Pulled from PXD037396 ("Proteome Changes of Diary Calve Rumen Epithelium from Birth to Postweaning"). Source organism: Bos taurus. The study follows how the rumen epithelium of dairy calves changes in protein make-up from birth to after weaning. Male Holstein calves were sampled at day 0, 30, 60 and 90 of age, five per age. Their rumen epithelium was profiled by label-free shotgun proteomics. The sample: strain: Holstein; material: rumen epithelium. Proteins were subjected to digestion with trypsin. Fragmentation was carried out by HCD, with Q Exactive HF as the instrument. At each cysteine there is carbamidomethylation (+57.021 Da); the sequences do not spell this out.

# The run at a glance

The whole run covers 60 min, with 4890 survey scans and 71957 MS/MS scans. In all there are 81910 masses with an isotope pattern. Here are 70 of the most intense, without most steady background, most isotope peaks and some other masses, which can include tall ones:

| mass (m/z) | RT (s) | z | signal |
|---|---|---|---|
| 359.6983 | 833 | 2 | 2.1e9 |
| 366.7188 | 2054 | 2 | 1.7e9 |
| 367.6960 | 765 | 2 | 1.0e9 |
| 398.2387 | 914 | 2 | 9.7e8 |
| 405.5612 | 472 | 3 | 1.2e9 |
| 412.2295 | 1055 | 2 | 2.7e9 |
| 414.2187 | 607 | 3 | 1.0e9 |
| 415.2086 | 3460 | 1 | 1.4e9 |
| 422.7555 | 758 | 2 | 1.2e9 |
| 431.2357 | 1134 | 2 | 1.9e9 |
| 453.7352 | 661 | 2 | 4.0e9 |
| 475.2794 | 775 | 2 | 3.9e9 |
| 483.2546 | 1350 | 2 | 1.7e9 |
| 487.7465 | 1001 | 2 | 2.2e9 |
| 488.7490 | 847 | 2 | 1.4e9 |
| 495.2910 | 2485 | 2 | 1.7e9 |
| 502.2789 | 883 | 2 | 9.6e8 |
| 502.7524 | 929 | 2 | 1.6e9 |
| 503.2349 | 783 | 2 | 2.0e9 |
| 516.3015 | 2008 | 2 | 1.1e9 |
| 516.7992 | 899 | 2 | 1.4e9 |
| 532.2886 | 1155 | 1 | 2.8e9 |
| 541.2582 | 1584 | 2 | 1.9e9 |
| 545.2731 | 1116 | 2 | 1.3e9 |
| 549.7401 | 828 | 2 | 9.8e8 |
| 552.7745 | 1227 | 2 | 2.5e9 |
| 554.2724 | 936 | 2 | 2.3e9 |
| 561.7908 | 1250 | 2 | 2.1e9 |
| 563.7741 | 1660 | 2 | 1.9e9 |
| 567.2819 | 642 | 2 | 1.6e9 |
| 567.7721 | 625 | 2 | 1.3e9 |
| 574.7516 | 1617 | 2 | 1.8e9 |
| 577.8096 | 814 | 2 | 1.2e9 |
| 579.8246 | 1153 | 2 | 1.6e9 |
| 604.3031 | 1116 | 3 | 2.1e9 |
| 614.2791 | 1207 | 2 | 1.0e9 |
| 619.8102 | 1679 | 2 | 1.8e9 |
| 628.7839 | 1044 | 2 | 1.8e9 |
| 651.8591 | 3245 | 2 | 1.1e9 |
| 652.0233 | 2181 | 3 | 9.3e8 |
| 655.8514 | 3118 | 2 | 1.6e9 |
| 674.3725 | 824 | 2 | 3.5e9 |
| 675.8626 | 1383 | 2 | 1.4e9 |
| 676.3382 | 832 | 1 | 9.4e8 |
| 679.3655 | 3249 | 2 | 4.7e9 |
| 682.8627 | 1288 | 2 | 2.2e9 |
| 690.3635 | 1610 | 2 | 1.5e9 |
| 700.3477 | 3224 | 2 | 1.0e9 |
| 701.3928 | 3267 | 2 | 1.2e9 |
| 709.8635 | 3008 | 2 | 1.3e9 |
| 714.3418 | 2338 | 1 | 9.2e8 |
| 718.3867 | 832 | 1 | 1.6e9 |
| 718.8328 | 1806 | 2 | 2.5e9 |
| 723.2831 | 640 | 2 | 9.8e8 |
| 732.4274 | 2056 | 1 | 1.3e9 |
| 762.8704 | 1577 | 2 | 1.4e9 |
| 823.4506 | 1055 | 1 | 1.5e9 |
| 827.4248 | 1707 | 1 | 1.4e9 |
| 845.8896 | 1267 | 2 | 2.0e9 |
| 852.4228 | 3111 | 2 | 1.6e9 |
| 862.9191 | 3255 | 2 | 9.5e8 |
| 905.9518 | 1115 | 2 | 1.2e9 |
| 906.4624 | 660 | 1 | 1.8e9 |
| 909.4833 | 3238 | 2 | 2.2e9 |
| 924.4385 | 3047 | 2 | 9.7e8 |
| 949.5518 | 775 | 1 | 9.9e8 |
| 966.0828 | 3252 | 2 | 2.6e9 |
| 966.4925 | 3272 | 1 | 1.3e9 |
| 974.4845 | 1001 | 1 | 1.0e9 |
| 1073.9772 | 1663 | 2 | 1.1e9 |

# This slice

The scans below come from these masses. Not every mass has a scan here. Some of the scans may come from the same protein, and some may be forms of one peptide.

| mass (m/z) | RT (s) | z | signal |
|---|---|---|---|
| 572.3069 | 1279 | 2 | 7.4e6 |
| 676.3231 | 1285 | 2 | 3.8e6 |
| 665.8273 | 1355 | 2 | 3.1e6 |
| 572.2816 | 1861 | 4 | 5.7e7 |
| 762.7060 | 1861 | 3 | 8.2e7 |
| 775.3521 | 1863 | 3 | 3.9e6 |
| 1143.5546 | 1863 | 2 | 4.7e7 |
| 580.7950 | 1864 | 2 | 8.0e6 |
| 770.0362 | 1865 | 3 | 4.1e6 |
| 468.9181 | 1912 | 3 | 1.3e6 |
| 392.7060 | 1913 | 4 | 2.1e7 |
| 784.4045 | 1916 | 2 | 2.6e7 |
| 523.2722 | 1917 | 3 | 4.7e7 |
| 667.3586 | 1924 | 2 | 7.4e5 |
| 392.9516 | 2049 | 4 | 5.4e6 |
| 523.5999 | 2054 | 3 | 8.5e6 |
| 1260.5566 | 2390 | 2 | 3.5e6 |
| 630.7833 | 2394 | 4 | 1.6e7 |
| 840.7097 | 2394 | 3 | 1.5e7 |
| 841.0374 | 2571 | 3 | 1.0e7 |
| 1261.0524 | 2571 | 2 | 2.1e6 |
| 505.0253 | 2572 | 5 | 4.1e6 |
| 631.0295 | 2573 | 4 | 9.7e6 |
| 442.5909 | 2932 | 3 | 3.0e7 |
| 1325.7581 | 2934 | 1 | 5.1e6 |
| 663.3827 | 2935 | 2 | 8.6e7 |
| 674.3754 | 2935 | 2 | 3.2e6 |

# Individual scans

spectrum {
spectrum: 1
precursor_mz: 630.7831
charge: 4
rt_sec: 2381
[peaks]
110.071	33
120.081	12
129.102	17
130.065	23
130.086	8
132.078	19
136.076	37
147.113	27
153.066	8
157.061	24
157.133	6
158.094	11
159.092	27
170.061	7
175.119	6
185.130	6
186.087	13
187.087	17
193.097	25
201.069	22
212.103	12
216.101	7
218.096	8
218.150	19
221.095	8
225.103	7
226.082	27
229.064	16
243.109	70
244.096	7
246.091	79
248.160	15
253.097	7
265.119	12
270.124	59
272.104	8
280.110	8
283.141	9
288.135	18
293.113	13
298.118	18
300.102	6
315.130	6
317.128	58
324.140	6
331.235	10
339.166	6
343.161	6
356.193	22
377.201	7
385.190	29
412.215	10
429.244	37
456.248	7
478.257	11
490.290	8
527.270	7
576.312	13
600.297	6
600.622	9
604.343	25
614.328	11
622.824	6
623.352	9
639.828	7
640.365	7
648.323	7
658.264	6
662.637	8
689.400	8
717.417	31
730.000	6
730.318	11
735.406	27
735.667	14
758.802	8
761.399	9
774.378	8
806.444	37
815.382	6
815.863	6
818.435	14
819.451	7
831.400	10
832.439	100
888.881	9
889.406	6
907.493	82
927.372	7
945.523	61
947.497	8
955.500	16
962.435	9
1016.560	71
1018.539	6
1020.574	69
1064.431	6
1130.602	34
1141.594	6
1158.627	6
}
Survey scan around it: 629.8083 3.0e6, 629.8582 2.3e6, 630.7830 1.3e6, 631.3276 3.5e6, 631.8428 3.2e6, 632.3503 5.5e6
Peak identities: 429.244 [y4], 136.076 [imm Y], 110.071 [imm H], 159.092 [imm W], 147.113 [y1], 218.150 [y2], 298.118 [b2-H2O], 288.135 [a2], 129.102 [y1-H2O], 955.500 [y8], 735.667 [y19³⁺], 818.435 [y7], 576.312 [y5], 120.081 [imm F], 478.257 [y8²⁺], 730.318 [b18³⁺], 412.215 [y4-NH3], 831.400 [y14²⁺], 283.141 [int. PNA], 130.086 [y1-NH3], 689.400 [y6], 774.378 [y13²⁺], 639.828 [y10²⁺], 1141.594 [y9]
Possible sequences:
#1 EWGYADHNGPDHWHELFPNAK - 99%
From: Carbonic anhydrase 3 (CA3, Q3SZX4)
Likely co-fragmented peptide: MNALDLNLETK [z=2] - 246.091 [b2], 248.160 [y2], 317.128 [b3], 377.201 [y3], 490.290 [y4], 717.417 [y6], 832.439 [y7], 945.523 [y8], 1016.560 [y9], 1130.602 [y10]

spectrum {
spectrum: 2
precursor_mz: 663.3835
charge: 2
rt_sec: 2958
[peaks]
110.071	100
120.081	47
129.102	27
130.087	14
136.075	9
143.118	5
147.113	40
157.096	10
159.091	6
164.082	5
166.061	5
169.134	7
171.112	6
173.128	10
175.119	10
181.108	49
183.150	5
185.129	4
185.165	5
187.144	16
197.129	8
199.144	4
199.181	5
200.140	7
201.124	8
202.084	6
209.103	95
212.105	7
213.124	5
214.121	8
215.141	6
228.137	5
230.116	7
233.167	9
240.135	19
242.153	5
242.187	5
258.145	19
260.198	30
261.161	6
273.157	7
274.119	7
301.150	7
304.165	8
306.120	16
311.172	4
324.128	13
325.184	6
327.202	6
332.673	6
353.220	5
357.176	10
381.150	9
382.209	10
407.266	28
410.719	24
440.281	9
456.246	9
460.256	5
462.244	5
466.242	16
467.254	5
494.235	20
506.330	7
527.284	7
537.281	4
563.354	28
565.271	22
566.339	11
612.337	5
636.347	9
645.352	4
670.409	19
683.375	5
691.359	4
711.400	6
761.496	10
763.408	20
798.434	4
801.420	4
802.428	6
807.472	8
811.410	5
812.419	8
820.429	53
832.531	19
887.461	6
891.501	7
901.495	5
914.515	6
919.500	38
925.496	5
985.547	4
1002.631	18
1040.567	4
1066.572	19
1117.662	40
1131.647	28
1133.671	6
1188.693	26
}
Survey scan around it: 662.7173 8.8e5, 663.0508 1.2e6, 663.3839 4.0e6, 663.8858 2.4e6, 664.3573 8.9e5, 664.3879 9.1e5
Peak identities: 110.071 [imm H], 209.103 [b2], 820.429 [b9], 181.108 [a2], 120.081 [imm F], 147.113 [y1], 1117.662 [y11], 919.500 [b10], 260.198 [y2], 407.266 [y3], 563.354 [y5], 129.102 [y1-H2O], 1188.693 [y12], 410.719 [b9²⁺], 565.271 [b6], 763.408 [b8], 494.235 [b5], 832.531 [y8], 1066.572 [b11], 1002.631 [y10], 306.120 [b3-H2O], 466.242 [a5], 130.087 [y1-NH3], 324.128 [b3], 761.496 [y7], 157.096 [int. VG], 357.176 [int. ADGI], 382.209 [b8²⁺], 233.167 [int. FL-CO], 381.150 [b4], 304.165 [int. GVF], 506.330 [y4], 891.501 [a10], 327.202 [int. AVVG], 261.161 [int. FL], 332.673 [b7²⁺], 171.112 [int. GI], 802.428 [b9-H2O], 143.118 [int. GI-CO], 242.187 [y2-H2O], 460.256 [b10²⁺], 901.495 [b10-H2O], 185.129 [int. IA], 199.144 [int. VV]
Possible sequences:
#1 HADGIAVVGVFLK - 99%
From: Carbonic anhydrase 3 (CA3, Q3SZX4)

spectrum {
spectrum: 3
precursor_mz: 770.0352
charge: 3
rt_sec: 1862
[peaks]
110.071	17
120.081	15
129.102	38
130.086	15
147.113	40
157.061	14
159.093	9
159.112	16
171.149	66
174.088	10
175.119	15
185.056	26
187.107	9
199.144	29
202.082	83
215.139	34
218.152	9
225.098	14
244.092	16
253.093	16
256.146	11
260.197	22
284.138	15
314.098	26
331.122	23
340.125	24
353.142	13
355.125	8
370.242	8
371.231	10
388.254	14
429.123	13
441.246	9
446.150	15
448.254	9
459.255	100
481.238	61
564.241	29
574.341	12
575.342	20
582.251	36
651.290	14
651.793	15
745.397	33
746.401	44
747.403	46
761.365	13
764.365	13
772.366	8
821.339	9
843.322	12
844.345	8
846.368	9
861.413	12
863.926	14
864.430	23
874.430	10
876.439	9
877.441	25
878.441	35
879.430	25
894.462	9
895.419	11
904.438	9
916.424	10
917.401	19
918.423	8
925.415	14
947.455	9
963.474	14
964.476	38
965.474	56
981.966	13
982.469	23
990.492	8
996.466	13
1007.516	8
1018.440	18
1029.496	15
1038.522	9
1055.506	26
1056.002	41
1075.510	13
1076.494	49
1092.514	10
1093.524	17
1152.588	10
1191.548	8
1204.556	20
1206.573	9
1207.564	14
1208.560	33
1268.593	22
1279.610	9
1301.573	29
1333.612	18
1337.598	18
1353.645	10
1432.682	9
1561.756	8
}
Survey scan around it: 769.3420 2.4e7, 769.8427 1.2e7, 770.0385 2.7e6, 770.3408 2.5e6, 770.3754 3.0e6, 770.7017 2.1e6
Peak identities: 459.255 [y5], 147.113 [y1], 129.102 [y1-H2O], 582.251 [b5], 215.139 [a2], 564.241 [b5-H2O], 1301.573 [y12], 879.430 [b8], 340.125 [int. SHD], 864.430 [y16²⁺ iso1], 917.401 [y9], 1018.440 [y10], 110.071 [imm H], 130.086 [y1-NH3], 651.793 [y12²⁺ iso1], 651.290 [y12²⁺], 863.926 [y16²⁺], 925.415 [b16²⁺], 764.365 [precursor-NH3³⁺], 861.413 [b8-H2O], 916.424 [b16-H2O²⁺], 159.093 [imm W], 218.152 [y2], 846.368 [y8], 441.246 [y5-H2O], 1007.516 [b9], 990.492 [b9-NH3]
Possible sequences:
#1 EISHDPSLKPWTASYDPGSAK with a sodium ion in place of a proton (+21.982 Da); the site is not settled - 40%
#2 another sequence or form - 60%
From: Carbonic anhydrase 3 (CA3, Q3SZX4), if the peptide is right

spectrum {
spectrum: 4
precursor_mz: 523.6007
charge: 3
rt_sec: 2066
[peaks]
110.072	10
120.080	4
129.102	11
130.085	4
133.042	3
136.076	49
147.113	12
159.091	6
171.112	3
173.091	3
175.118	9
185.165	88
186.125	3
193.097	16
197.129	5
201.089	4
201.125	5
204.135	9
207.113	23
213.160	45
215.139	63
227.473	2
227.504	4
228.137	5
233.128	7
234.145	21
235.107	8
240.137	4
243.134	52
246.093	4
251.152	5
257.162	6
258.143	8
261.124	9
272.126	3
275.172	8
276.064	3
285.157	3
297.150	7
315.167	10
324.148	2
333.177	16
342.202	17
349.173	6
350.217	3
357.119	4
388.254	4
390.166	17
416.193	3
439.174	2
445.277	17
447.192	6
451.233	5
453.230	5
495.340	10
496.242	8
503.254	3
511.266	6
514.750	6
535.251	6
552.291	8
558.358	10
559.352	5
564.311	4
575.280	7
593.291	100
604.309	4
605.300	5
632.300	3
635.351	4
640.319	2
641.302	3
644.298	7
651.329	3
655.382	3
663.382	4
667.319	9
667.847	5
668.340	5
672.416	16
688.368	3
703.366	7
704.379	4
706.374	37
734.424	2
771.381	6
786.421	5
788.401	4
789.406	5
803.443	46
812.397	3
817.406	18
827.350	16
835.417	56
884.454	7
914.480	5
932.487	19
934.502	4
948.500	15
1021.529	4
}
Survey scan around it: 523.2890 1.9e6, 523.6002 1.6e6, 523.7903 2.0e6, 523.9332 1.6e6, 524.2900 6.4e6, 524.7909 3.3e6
Peak identities: 136.076 [imm Y], 207.113 [a2], 234.145 [y2], 147.113 [y1], 129.102 [y1-H2O], 110.072 [imm H], 667.319 [b6-H2O], 235.107 [b2], 884.454 [y7], 703.366 [y12²⁺], 349.173 [y3], 159.091 [imm W], 511.266 [y8²⁺], 771.381 [y6], 535.251 [y4], 667.847 [y11²⁺], 1021.529 [y8], 130.085 [y1-NH3]
Possible sequences:
#1 YAAELHLVHWN[Deamidated]SK - 90%
From: Carbonic anhydrase 3 (CA3, Q3SZX4)

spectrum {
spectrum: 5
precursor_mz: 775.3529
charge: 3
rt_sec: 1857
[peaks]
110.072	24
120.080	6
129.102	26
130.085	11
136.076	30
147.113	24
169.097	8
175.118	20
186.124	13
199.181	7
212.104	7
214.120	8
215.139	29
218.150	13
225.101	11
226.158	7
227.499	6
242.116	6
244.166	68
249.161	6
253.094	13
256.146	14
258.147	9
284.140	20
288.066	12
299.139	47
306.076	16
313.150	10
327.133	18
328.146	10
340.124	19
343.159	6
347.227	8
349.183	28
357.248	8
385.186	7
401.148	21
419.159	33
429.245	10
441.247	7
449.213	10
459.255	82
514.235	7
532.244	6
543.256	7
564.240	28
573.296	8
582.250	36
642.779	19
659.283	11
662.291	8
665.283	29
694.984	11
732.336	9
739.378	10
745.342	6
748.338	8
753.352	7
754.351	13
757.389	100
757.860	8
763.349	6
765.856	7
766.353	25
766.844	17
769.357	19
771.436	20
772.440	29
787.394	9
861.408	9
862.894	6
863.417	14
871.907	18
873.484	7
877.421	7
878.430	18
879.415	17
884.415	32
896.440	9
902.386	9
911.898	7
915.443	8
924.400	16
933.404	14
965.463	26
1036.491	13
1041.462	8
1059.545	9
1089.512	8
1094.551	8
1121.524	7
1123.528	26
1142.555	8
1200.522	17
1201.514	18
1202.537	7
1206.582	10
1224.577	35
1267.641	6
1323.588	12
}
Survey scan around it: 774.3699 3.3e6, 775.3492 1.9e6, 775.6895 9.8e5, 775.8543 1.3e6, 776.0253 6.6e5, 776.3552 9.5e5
Peak identities: 459.255 [y5], 582.250 [b5], 136.076 [imm Y], 215.139 [a2], 564.240 [b5-H2O], 129.102 [y1-H2O], 147.113 [y1], 110.072 [imm H], 769.357 [precursor-H2O³⁺], 340.124 [int. SHD], 871.907 [y16²⁺], 879.415 [b8], 924.400 [b16-H2O²⁺], 933.404 [b16²⁺], 218.150 [y2], 130.085 [y1-NH3], 659.283 [y12²⁺], 313.150 [int. PGSA], 449.213 [b4-H2O], 732.336 [y20³⁺], 861.408 [b8-H2O], 1041.462 [y19²⁺], 441.247 [y5-H2O], 385.186 [int. PWT], 543.256 [int. PWTAS], 862.894 [y16-H2O²⁺]
Possible sequences:
#1 EISHDPSLKPWTASYDPGSAK with a calcium ion in place of two protons (+37.947 Da) (unlocalised) - 40%
#2 another sequence or form - 60%
From: Carbonic anhydrase 3 (CA3, Q3SZX4), if the peptide is right

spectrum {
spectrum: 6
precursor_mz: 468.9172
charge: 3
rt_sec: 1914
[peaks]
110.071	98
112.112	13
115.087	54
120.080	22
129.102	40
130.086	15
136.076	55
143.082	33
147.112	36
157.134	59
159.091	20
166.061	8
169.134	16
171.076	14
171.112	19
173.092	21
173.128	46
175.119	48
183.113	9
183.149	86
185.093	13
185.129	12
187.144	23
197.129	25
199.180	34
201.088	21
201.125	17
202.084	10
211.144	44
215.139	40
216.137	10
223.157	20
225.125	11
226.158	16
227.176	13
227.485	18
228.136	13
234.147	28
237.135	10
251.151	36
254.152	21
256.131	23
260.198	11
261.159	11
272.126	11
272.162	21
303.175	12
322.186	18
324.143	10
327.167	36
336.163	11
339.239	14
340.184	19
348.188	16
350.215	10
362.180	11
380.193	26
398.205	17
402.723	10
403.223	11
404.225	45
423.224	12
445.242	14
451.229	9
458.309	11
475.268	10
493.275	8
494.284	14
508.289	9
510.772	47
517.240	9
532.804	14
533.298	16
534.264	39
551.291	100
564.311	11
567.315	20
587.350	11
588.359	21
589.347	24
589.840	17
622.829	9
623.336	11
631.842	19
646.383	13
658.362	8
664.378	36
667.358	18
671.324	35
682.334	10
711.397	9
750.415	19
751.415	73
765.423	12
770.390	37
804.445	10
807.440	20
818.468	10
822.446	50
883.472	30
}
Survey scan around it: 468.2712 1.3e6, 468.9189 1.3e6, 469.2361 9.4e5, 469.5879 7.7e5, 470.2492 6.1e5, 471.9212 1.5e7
Peak identities: 110.071 [imm H], 115.087 [a2], 510.772 [y8²⁺], 129.102 [y1-H2O], 534.264 [y4], 770.390 [y6], 147.112 [y1], 327.167 [y5-H2O²⁺], 671.324 [y5], 143.082 [b2], 883.472 [y7], 234.147 [y2], 380.193 [int. ELH], 567.315 [y9²⁺], 159.091 [imm W], 631.842 [y10²⁺], 667.358 [y11²⁺], 348.188 [y3], 130.086 [y1-NH3], 445.242 [y11³⁺], 623.336 [y10-H2O²⁺ iso1], 362.180 [int. ELH-H2O], 272.126 [b3], 336.163 [y5²⁺], 216.137 [y2-H2O], 517.240 [y4-NH3], 622.829 [y10-H2O²⁺], 451.229 [int. AELH], 493.275 [int. ELHL], 658.362 [y11-H2O²⁺]
Possible sequences:
#1 AAELHLVHWNSK - 99%
From: Carbonic anhydrase 3 (CA3, Q3SZX4)

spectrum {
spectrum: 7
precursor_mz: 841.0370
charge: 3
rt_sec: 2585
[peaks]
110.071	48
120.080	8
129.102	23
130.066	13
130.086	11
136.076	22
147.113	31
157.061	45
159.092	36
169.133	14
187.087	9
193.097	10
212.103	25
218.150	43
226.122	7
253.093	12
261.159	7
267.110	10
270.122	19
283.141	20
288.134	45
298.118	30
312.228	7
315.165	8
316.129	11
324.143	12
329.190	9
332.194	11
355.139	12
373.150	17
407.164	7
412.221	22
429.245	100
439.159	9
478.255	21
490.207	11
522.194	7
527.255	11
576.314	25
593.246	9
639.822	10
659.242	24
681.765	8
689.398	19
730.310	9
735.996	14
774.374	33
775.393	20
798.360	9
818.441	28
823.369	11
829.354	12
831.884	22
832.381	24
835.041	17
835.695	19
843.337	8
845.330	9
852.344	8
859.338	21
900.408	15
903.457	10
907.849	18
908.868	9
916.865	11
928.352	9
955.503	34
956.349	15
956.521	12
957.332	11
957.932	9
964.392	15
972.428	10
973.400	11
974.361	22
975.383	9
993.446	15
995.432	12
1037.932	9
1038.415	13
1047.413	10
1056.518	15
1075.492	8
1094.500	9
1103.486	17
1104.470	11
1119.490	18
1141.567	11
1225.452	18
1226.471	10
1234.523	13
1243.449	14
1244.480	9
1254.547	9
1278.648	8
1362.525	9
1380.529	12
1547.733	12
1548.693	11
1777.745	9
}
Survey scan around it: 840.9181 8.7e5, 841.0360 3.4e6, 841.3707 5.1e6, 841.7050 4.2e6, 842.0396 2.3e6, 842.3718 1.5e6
Relative to scan 1, this peptide measures about 0.99 Da heavier. Shared peaks include scan 1's y4, y5, y6, y7, y8, y8²⁺, y10²⁺ and y13²⁺. Moved by the same mass, divided by the ion's charge: scan 1's y14²⁺ to 831.884, y19³⁺ to 735.996.
Peak identities: 429.245 [y4], 110.071 [imm H], 288.134 [a2], 218.150 [y2], 159.092 [imm W], 955.503 [y8], 774.374 [y13²⁺], 147.113 [y1], 298.118 [b2-H2O], 818.441 [y7], 576.314 [y5], 212.103 [int. PN], 832.381 [y14²⁺ iso1], 129.102 [y1-H2O], 412.221 [y4-NH3], 136.076 [imm Y], 831.884 [y14²⁺], 974.361 [b8], 859.338 [b7], 478.255 [y8²⁺], 283.141 [int. PNA], 689.398 [y6], 907.849 [b15-H2O²⁺], 1225.452 [b11-H2O], 373.150 [b3], 1103.486 [y19²⁺], 835.041 [precursor-H2O³⁺], 964.392 [b16-H2O²⁺], 900.408 [y15²⁺], 956.349 [b8-H2O], 993.446 [y17²⁺], 735.996 [y19³⁺], 1243.449 [b11], 1038.415 [b17-NH3²⁺], 324.143 [int. HW], 253.093 [int. DH], 355.139 [b3-H2O], 1547.733 [y13], 1380.529 [b12], 332.194 [y3], 973.400 [b16²⁺], 823.369 [y14-NH3²⁺], 1141.567 [y9], 316.129 [b2], 957.332 [b8-NH3], 130.086 [y1-NH3], 916.865 [b15²⁺], 639.822 [y10²⁺], 267.110 [int. HE], 957.932 [y16²⁺], 1094.500 [y19-H2O²⁺], 439.159 [int. ADHN[Deamidated]], 1362.525 [b12-H2O], 1037.932 [b17-H2O²⁺], 843.337 [b14-H2O²⁺], 120.080 [imm F], 1278.648 [y10], 315.165 [y3-NH3], 681.765 [b12-H2O²⁺], 852.344 [b14²⁺], 407.164 [int. HN[Deamidated]GP], 261.159 [int. LF]
Possible sequences:
#1 EWGYADHN[Deamidated]GPDHWHELFPNAK - 98%
From: Carbonic anhydrase 3 (CA3, Q3SZX4)

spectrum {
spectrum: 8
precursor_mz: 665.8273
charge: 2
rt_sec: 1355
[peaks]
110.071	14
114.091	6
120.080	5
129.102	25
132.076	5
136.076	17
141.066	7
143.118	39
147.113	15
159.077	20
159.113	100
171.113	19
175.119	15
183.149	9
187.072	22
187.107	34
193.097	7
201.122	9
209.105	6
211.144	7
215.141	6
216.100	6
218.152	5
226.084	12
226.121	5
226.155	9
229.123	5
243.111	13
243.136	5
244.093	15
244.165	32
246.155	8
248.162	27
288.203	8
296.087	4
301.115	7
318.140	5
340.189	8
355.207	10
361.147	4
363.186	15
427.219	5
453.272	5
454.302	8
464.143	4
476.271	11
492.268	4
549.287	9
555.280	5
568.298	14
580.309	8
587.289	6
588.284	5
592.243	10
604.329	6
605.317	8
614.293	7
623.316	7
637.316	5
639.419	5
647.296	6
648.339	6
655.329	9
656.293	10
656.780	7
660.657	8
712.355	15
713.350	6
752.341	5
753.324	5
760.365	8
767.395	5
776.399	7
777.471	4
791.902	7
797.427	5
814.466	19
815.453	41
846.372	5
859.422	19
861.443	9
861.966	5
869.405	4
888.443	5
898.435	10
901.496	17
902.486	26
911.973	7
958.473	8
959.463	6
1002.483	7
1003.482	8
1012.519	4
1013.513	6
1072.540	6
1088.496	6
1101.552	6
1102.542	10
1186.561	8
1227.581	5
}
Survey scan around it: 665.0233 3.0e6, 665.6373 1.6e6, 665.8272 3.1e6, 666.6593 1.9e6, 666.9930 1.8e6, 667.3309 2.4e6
Peak identities: 815.453 [y7], 248.162 [y2], 902.486 [y8], 129.102 [y1-H2O], 187.072 [b2], 159.077 [a2], 147.113 [y1], 363.186 [y3], 568.298 [int. PIELN[Deamidated]], 476.271 [y4], 605.317 [y5], 340.189 [int. PIE], 301.115 [b3], 1013.513 [y9-NH3], 453.272 [int. PIEL], 637.316 [y11²⁺], 588.284 [y5-NH3], 427.219 [int. SPIE], 1012.519 [y9-H2O]
Possible sequences:
#1 GENQSPIELN[Deamidated]TK - 99%
From: Carbonic anhydrase 3 (CA3, Q3SZX4)

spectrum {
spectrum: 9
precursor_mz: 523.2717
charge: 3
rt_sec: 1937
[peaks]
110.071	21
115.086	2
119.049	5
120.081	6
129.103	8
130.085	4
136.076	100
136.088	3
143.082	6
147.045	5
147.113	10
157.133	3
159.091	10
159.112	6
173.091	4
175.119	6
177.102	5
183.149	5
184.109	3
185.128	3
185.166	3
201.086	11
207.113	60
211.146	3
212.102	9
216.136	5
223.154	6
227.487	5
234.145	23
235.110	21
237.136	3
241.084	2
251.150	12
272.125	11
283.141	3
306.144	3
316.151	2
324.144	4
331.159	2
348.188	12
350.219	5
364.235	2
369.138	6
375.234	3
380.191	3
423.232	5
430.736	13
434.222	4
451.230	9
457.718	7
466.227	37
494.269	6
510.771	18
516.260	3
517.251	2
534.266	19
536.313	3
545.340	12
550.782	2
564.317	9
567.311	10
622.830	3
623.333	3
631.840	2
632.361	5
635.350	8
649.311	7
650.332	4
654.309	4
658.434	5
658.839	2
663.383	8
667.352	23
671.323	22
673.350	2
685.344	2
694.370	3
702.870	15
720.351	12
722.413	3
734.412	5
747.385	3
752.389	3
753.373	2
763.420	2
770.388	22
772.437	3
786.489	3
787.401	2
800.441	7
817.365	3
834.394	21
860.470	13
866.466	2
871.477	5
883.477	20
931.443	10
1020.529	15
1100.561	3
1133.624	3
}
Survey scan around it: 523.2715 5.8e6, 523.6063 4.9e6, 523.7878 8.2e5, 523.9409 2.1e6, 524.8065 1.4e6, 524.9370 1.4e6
Against scan 4, this peptide measures about 0.99 Da lighter. Shared peaks include that scan's b2, y1 and y2. Moved by the same mass: that scan's y3 to 348.188, y4 to 534.266, y6 to 770.388, y7 to 883.477, y8 to 1020.529.
Peak identities: 136.076 [imm Y], 207.113 [a2], 667.352 [y11²⁺], 234.145 [y2], 671.323 [y5], 770.388 [y6], 235.110 [b2], 110.071 [imm H], 883.477 [y7], 534.266 [y4], 510.771 [y8²⁺], 702.870 [y12²⁺], 1020.529 [y8], 251.150 [int. LH], 348.188 [y3], 201.086 [int. AE], 272.125 [int. AAE], 159.091 [imm W], 147.113 [y1], 567.311 [y9²⁺], 451.230 [int. AELH], 129.103 [y1-H2O], 143.082 [int. AA], 223.154 [int. LH-CO], 350.219 [int. HLV], 216.136 [y2-H2O], 173.091 [int. AE-CO], 324.144 [int. HW], 130.085 [y1-NH3], 654.309 [y5-NH3], 623.333 [y10-NH3²⁺], 516.260 [y4-H2O], 380.191 [int. ELH], 752.389 [y6-H2O], 1133.624 [y9], 694.370 [y12-NH3²⁺], 237.136 [int. VH], 622.830 [y10-H2O²⁺], 306.144 [b3], 631.840 [y10²⁺], 753.373 [y6-NH3], 364.235 [int. LHL], 866.466 [y7-NH3], 331.159 [y3-NH3], 115.086 [int. AA-CO], 658.839 [b11-H2O²⁺]
Possible sequences:
#1 YAAELHLVHWNSK - 99%
From: Carbonic anhydrase 3 (CA3, Q3SZX4)

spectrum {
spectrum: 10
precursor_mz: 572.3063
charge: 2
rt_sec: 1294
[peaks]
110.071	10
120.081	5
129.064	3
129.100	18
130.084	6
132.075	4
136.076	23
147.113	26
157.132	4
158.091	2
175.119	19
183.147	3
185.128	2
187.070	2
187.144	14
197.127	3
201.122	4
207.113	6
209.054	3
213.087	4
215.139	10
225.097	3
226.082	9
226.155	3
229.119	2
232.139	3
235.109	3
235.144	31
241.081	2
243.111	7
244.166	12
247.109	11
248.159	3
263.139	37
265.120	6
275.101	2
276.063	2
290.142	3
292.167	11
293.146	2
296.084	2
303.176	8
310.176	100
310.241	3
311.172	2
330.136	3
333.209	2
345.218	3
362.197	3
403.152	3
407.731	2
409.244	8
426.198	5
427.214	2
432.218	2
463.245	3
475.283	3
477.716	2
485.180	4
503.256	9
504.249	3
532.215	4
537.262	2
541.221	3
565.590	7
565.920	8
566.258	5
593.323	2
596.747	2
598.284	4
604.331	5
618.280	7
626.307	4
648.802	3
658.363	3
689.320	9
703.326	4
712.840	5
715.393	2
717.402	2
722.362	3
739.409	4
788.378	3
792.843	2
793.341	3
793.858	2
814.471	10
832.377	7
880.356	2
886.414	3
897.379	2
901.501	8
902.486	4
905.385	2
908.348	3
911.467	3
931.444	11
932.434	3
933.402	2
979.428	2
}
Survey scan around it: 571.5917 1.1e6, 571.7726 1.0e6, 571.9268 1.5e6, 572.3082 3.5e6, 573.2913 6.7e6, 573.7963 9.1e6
Peak identities: 147.113 [y1], 129.100 [y1-H2O], 814.471 [y7], 226.082 [b2-NH3], 901.501 [y8], 243.111 [b2], 130.084 [y1-NH3], 604.331 [y5], 475.283 [y4], 330.136 [b3], 362.197 [y3], 225.097 [b2-H2O], 248.159 [y2], 717.402 [y6], 407.731 [y7²⁺]
Possible sequences:
#1 NQSPIELNTK - 90%
From: Carbonic anhydrase 3 (CA3, Q3SZX4)

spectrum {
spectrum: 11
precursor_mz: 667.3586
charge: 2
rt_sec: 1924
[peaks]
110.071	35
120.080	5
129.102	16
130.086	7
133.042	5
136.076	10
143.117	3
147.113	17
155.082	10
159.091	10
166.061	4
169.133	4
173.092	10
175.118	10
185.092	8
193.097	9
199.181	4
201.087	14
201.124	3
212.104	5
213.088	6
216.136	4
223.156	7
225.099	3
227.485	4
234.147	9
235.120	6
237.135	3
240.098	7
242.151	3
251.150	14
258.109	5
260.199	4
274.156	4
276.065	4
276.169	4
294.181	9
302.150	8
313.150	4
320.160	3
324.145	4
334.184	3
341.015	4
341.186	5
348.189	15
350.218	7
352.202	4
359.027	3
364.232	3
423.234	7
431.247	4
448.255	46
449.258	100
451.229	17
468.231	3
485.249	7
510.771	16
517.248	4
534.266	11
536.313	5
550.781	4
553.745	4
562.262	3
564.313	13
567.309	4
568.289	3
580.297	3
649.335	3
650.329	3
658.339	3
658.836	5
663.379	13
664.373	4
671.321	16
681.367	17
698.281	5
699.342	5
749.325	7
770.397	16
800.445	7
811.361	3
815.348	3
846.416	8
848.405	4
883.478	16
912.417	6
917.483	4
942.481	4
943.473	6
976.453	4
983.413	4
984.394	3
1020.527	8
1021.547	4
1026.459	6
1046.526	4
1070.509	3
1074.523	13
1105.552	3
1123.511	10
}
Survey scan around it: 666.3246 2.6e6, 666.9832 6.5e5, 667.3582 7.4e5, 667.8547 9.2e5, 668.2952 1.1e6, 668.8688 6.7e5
Relative to scan 6, the neutral mass is about 71.03 Da lighter. Shared peaks include that scan's y2, y3, y4, y5, y6, y7, y8²⁺ and y9²⁺.
Peak identities: 110.071 [imm H], 147.113 [y1], 451.229 [b4], 883.478 [y7], 671.321 [y5], 510.771 [y8²⁺], 770.397 [y6], 129.102 [y1-H2O], 348.189 [y3], 201.087 [b2], 564.313 [b5], 663.379 [b6], 534.266 [y4], 159.091 [imm W], 173.092 [a2], 234.147 [y2], 1020.527 [y8], 350.218 [int. HLV], 423.234 [a4], 130.086 [y1-NH3], 800.445 [b7], 536.313 [a5], 658.836 [precursor-NH3²⁺], 517.248 [y4-NH3], 567.309 [y9²⁺], 216.136 [y2-H2O], 550.781 [b9²⁺], 658.339 [precursor-H2O²⁺], 364.232 [int. LHL]
Possible sequences:
#1 AELHLVHWNSK - 99%
From: Carbonic anhydrase 3 (CA3, Q3SZX4)

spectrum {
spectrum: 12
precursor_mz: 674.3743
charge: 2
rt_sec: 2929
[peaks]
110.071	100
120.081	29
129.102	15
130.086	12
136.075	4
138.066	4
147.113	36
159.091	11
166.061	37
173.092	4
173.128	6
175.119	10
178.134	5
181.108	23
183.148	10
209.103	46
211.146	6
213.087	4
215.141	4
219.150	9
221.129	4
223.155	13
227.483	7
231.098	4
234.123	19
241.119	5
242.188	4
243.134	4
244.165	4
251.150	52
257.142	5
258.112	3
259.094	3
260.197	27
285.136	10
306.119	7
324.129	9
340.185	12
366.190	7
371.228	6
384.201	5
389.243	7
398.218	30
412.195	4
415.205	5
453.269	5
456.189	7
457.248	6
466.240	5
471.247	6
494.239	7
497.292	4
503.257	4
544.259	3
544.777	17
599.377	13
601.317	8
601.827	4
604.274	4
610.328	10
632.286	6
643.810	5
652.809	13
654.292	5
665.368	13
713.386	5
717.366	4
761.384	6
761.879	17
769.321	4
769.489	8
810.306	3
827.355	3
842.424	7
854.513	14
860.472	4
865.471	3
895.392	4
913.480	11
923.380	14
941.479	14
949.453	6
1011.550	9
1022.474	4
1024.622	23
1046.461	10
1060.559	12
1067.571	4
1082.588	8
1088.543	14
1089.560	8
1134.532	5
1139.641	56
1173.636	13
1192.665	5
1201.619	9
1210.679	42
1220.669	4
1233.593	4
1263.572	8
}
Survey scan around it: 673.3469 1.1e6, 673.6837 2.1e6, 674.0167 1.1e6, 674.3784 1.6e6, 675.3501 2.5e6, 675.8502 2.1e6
Peak identities: nothing assigned
Possible sequences: unassigned

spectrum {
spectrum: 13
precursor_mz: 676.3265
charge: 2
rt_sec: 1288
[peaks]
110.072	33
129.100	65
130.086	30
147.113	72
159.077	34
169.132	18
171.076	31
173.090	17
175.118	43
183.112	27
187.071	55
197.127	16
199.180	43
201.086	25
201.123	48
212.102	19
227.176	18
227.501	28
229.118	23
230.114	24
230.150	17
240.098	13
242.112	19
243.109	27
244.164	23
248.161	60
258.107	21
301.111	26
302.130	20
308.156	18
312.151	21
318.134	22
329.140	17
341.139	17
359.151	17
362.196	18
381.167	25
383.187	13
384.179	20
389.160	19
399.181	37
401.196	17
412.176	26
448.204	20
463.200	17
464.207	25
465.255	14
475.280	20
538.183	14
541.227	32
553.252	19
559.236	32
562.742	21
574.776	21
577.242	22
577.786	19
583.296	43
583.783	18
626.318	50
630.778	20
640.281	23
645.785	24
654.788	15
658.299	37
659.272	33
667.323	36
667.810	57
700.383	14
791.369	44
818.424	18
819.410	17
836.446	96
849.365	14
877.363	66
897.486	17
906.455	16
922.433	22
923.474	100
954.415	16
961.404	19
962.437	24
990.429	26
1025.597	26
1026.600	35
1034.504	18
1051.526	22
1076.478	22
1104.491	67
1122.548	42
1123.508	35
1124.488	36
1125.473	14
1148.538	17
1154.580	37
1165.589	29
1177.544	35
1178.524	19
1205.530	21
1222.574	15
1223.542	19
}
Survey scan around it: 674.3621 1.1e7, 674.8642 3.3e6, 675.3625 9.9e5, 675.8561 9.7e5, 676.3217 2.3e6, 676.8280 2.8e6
Relative to scan 8, this peptide measures about 21.00 Da heavier. Shared peaks include scan 8's b2, b3, y1 and y2. Shifted by that mass: that scan's y5 to 626.318, y7 to 836.446, y8 to 923.474.
Peak identities: 923.474 [y8], 836.446 [y7], 147.113 [y1], 1104.491 [b10], 877.363 [b8], 129.100 [y1-H2O], 248.161 [y2], 667.810 [precursor-NH3²⁺], 187.071 [b2], 626.318 [y5], 583.296 [y10²⁺], 667.323 [precursor-H2O²⁺], 1177.544 [a11], 159.077 [a2], 130.086 [y1-NH3], 1165.589 [y10], 301.111 [b3], 1051.526 [y9], 574.776 [y10-NH3²⁺], 1205.530 [b11], 475.280 [y4], 1034.504 [y9-NH3], 818.424 [y7-H2O], 819.410 [y7-NH3], 230.150 [y2-H2O], 1148.538 [y10-NH3], 906.455 [y8-NH3], 849.365 [a8]
Possible sequences:
#1 GENQSPIELNTK + a sodium ion in place of a proton (+21.982 Da) (site open) - 90%
From: Carbonic anhydrase 3 (CA3, Q3SZX4)

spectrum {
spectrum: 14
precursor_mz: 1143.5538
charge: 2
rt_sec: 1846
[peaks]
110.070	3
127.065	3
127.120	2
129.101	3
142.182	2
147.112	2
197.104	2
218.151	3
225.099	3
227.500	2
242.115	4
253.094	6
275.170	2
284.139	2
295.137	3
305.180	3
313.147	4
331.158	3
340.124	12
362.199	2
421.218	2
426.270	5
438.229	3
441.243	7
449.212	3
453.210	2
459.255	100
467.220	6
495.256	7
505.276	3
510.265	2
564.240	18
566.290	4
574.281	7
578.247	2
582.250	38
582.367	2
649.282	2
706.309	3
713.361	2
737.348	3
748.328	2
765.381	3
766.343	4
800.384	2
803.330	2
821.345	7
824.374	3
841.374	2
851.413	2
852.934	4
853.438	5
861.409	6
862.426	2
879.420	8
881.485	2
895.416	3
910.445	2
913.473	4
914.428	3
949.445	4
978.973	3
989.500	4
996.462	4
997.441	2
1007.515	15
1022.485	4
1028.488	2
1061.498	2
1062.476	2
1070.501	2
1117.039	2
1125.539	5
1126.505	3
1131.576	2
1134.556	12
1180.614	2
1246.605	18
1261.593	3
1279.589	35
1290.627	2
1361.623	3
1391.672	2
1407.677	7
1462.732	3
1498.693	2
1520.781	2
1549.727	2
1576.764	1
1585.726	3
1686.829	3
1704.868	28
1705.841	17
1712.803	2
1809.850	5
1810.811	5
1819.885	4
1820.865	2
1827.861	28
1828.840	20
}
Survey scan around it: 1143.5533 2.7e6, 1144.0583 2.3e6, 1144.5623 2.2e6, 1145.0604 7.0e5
Peak identities: 459.255 [y5], 582.250 [b5], 1279.589 [y12], 1704.868 [y16], 1827.861 [b16], 564.240 [b5-H2O], 1007.515 [b9], 1134.556 [precursor-H2O²⁺], 340.124 [int. SHD], 879.420 [b8], 1407.677 [y13], 441.243 [y5-H2O], 574.281 [y6], 253.094 [int. HD], 467.220 [b4], 861.409 [b8-H2O], 1809.850 [b16-H2O], 1810.811 [b16-NH3], 426.270 [int. PSLK], 853.438 [y16²⁺ iso1], 989.500 [b9-H2O], 766.343 [b7], 313.147 [int. PGSA], 1022.485 [y19²⁺], 852.934 [y16²⁺], 242.115 [int. PGS], 996.462 [y10], 1819.885 [y17], 218.151 [y2], 305.180 [y3], 824.374 [y8], 449.212 [b4-H2O], 1686.829 [y16-H2O], 110.070 [imm H], 978.973 [y18²⁺], 225.099 [int. SH], 914.428 [b16²⁺], 129.101 [y1-H2O], 1462.732 [b13], 737.348 [y7], 1261.593 [y12-H2O], 895.416 [y9], 1520.781 [y14], 748.328 [b7-H2O], 197.104 [int. SH-CO], 1712.803 [b15], 284.139 [int. PW], 1290.627 [b11], 1070.501 [b20²⁺], 1061.498 [b20-H2O²⁺], 362.199 [y4], 453.210 [int. ISHD], 1391.672 [b12], 147.112 [y1], 910.445 [y17²⁺]
Possible sequences:
#1 EISHDPSLKPWTASYDPGSAK - 99%
From: Carbonic anhydrase 3 (CA3, Q3SZX4)

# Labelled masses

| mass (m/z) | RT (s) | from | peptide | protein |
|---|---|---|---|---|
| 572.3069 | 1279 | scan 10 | NQSPIELNTK | CA3 |
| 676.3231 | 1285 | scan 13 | GENQSPIELNTK with a sodium ion in place of a proton (+21.982 Da) (unlocalised) | CA3 |
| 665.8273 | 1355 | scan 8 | GENQSPIELN[Deamidated]TK | CA3 |
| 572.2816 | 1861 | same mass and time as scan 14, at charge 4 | EISHDPSLKPWTASYDPGSAK | CA3 |
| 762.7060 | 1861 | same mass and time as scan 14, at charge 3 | EISHDPSLKPWTASYDPGSAK | CA3 |
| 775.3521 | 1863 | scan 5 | EISHDPSLKPWTASYDPGSAK + a calcium ion in place of two protons (+37.947 Da) (site open) (only a guess) | CA3, if the peptide is right |
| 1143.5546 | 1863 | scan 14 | EISHDPSLKPWTASYDPGSAK | CA3 |
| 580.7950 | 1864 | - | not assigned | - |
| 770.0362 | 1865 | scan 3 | EISHDPSLKPWTASYDPGSAK plus a sodium ion in place of a proton (+21.982 Da), site not determined (only a guess) | CA3, if the peptide is right |
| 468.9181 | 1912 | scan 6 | AAELHLVHWNSK | CA3 |
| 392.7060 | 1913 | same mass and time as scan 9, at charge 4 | YAAELHLVHWNSK | CA3 |
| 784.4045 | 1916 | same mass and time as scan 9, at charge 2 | YAAELHLVHWNSK | CA3 |
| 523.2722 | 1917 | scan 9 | YAAELHLVHWNSK | CA3 |
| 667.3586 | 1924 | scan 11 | AELHLVHWNSK | CA3 |
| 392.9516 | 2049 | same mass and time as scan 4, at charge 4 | YAAELHLVHWN[Deamidated]SK | CA3 |
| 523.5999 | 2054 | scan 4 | YAAELHLVHWN[Deamidated]SK | CA3 |
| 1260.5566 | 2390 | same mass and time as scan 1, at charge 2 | EWGYADHNGPDHWHELFPNAK | CA3 |
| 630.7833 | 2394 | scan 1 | EWGYADHNGPDHWHELFPNAK | CA3 |
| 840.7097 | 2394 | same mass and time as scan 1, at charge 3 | EWGYADHNGPDHWHELFPNAK | CA3 |
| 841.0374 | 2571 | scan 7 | EWGYADHN[Deamidated]GPDHWHELFPNAK | CA3 |
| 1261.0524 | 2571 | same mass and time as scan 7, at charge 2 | EWGYADHN[Deamidated]GPDHWHELFPNAK | CA3 |
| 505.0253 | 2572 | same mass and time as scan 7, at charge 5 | EWGYADHN[Deamidated]GPDHWHELFPNAK | CA3 |
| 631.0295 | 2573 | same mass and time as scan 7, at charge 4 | EWGYADHN[Deamidated]GPDHWHELFPNAK | CA3 |
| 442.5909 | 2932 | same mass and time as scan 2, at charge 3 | HADGIAVVGVFLK | CA3 |
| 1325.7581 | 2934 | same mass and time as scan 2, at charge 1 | HADGIAVVGVFLK | CA3 |
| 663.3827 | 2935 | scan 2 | HADGIAVVGVFLK | CA3 |
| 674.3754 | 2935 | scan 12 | not assigned | - |

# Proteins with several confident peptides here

- Scans 1, 2, 4, 6, 7, 8, 9, 10, 11, 13 and 14: 8 peptides of Carbonic anhydrase 3 (CA3, Q3SZX4). These scans cover residues 4-57, 114-126 and 136-148 of its 260 residues. Scans 3 and 5 may belong here too.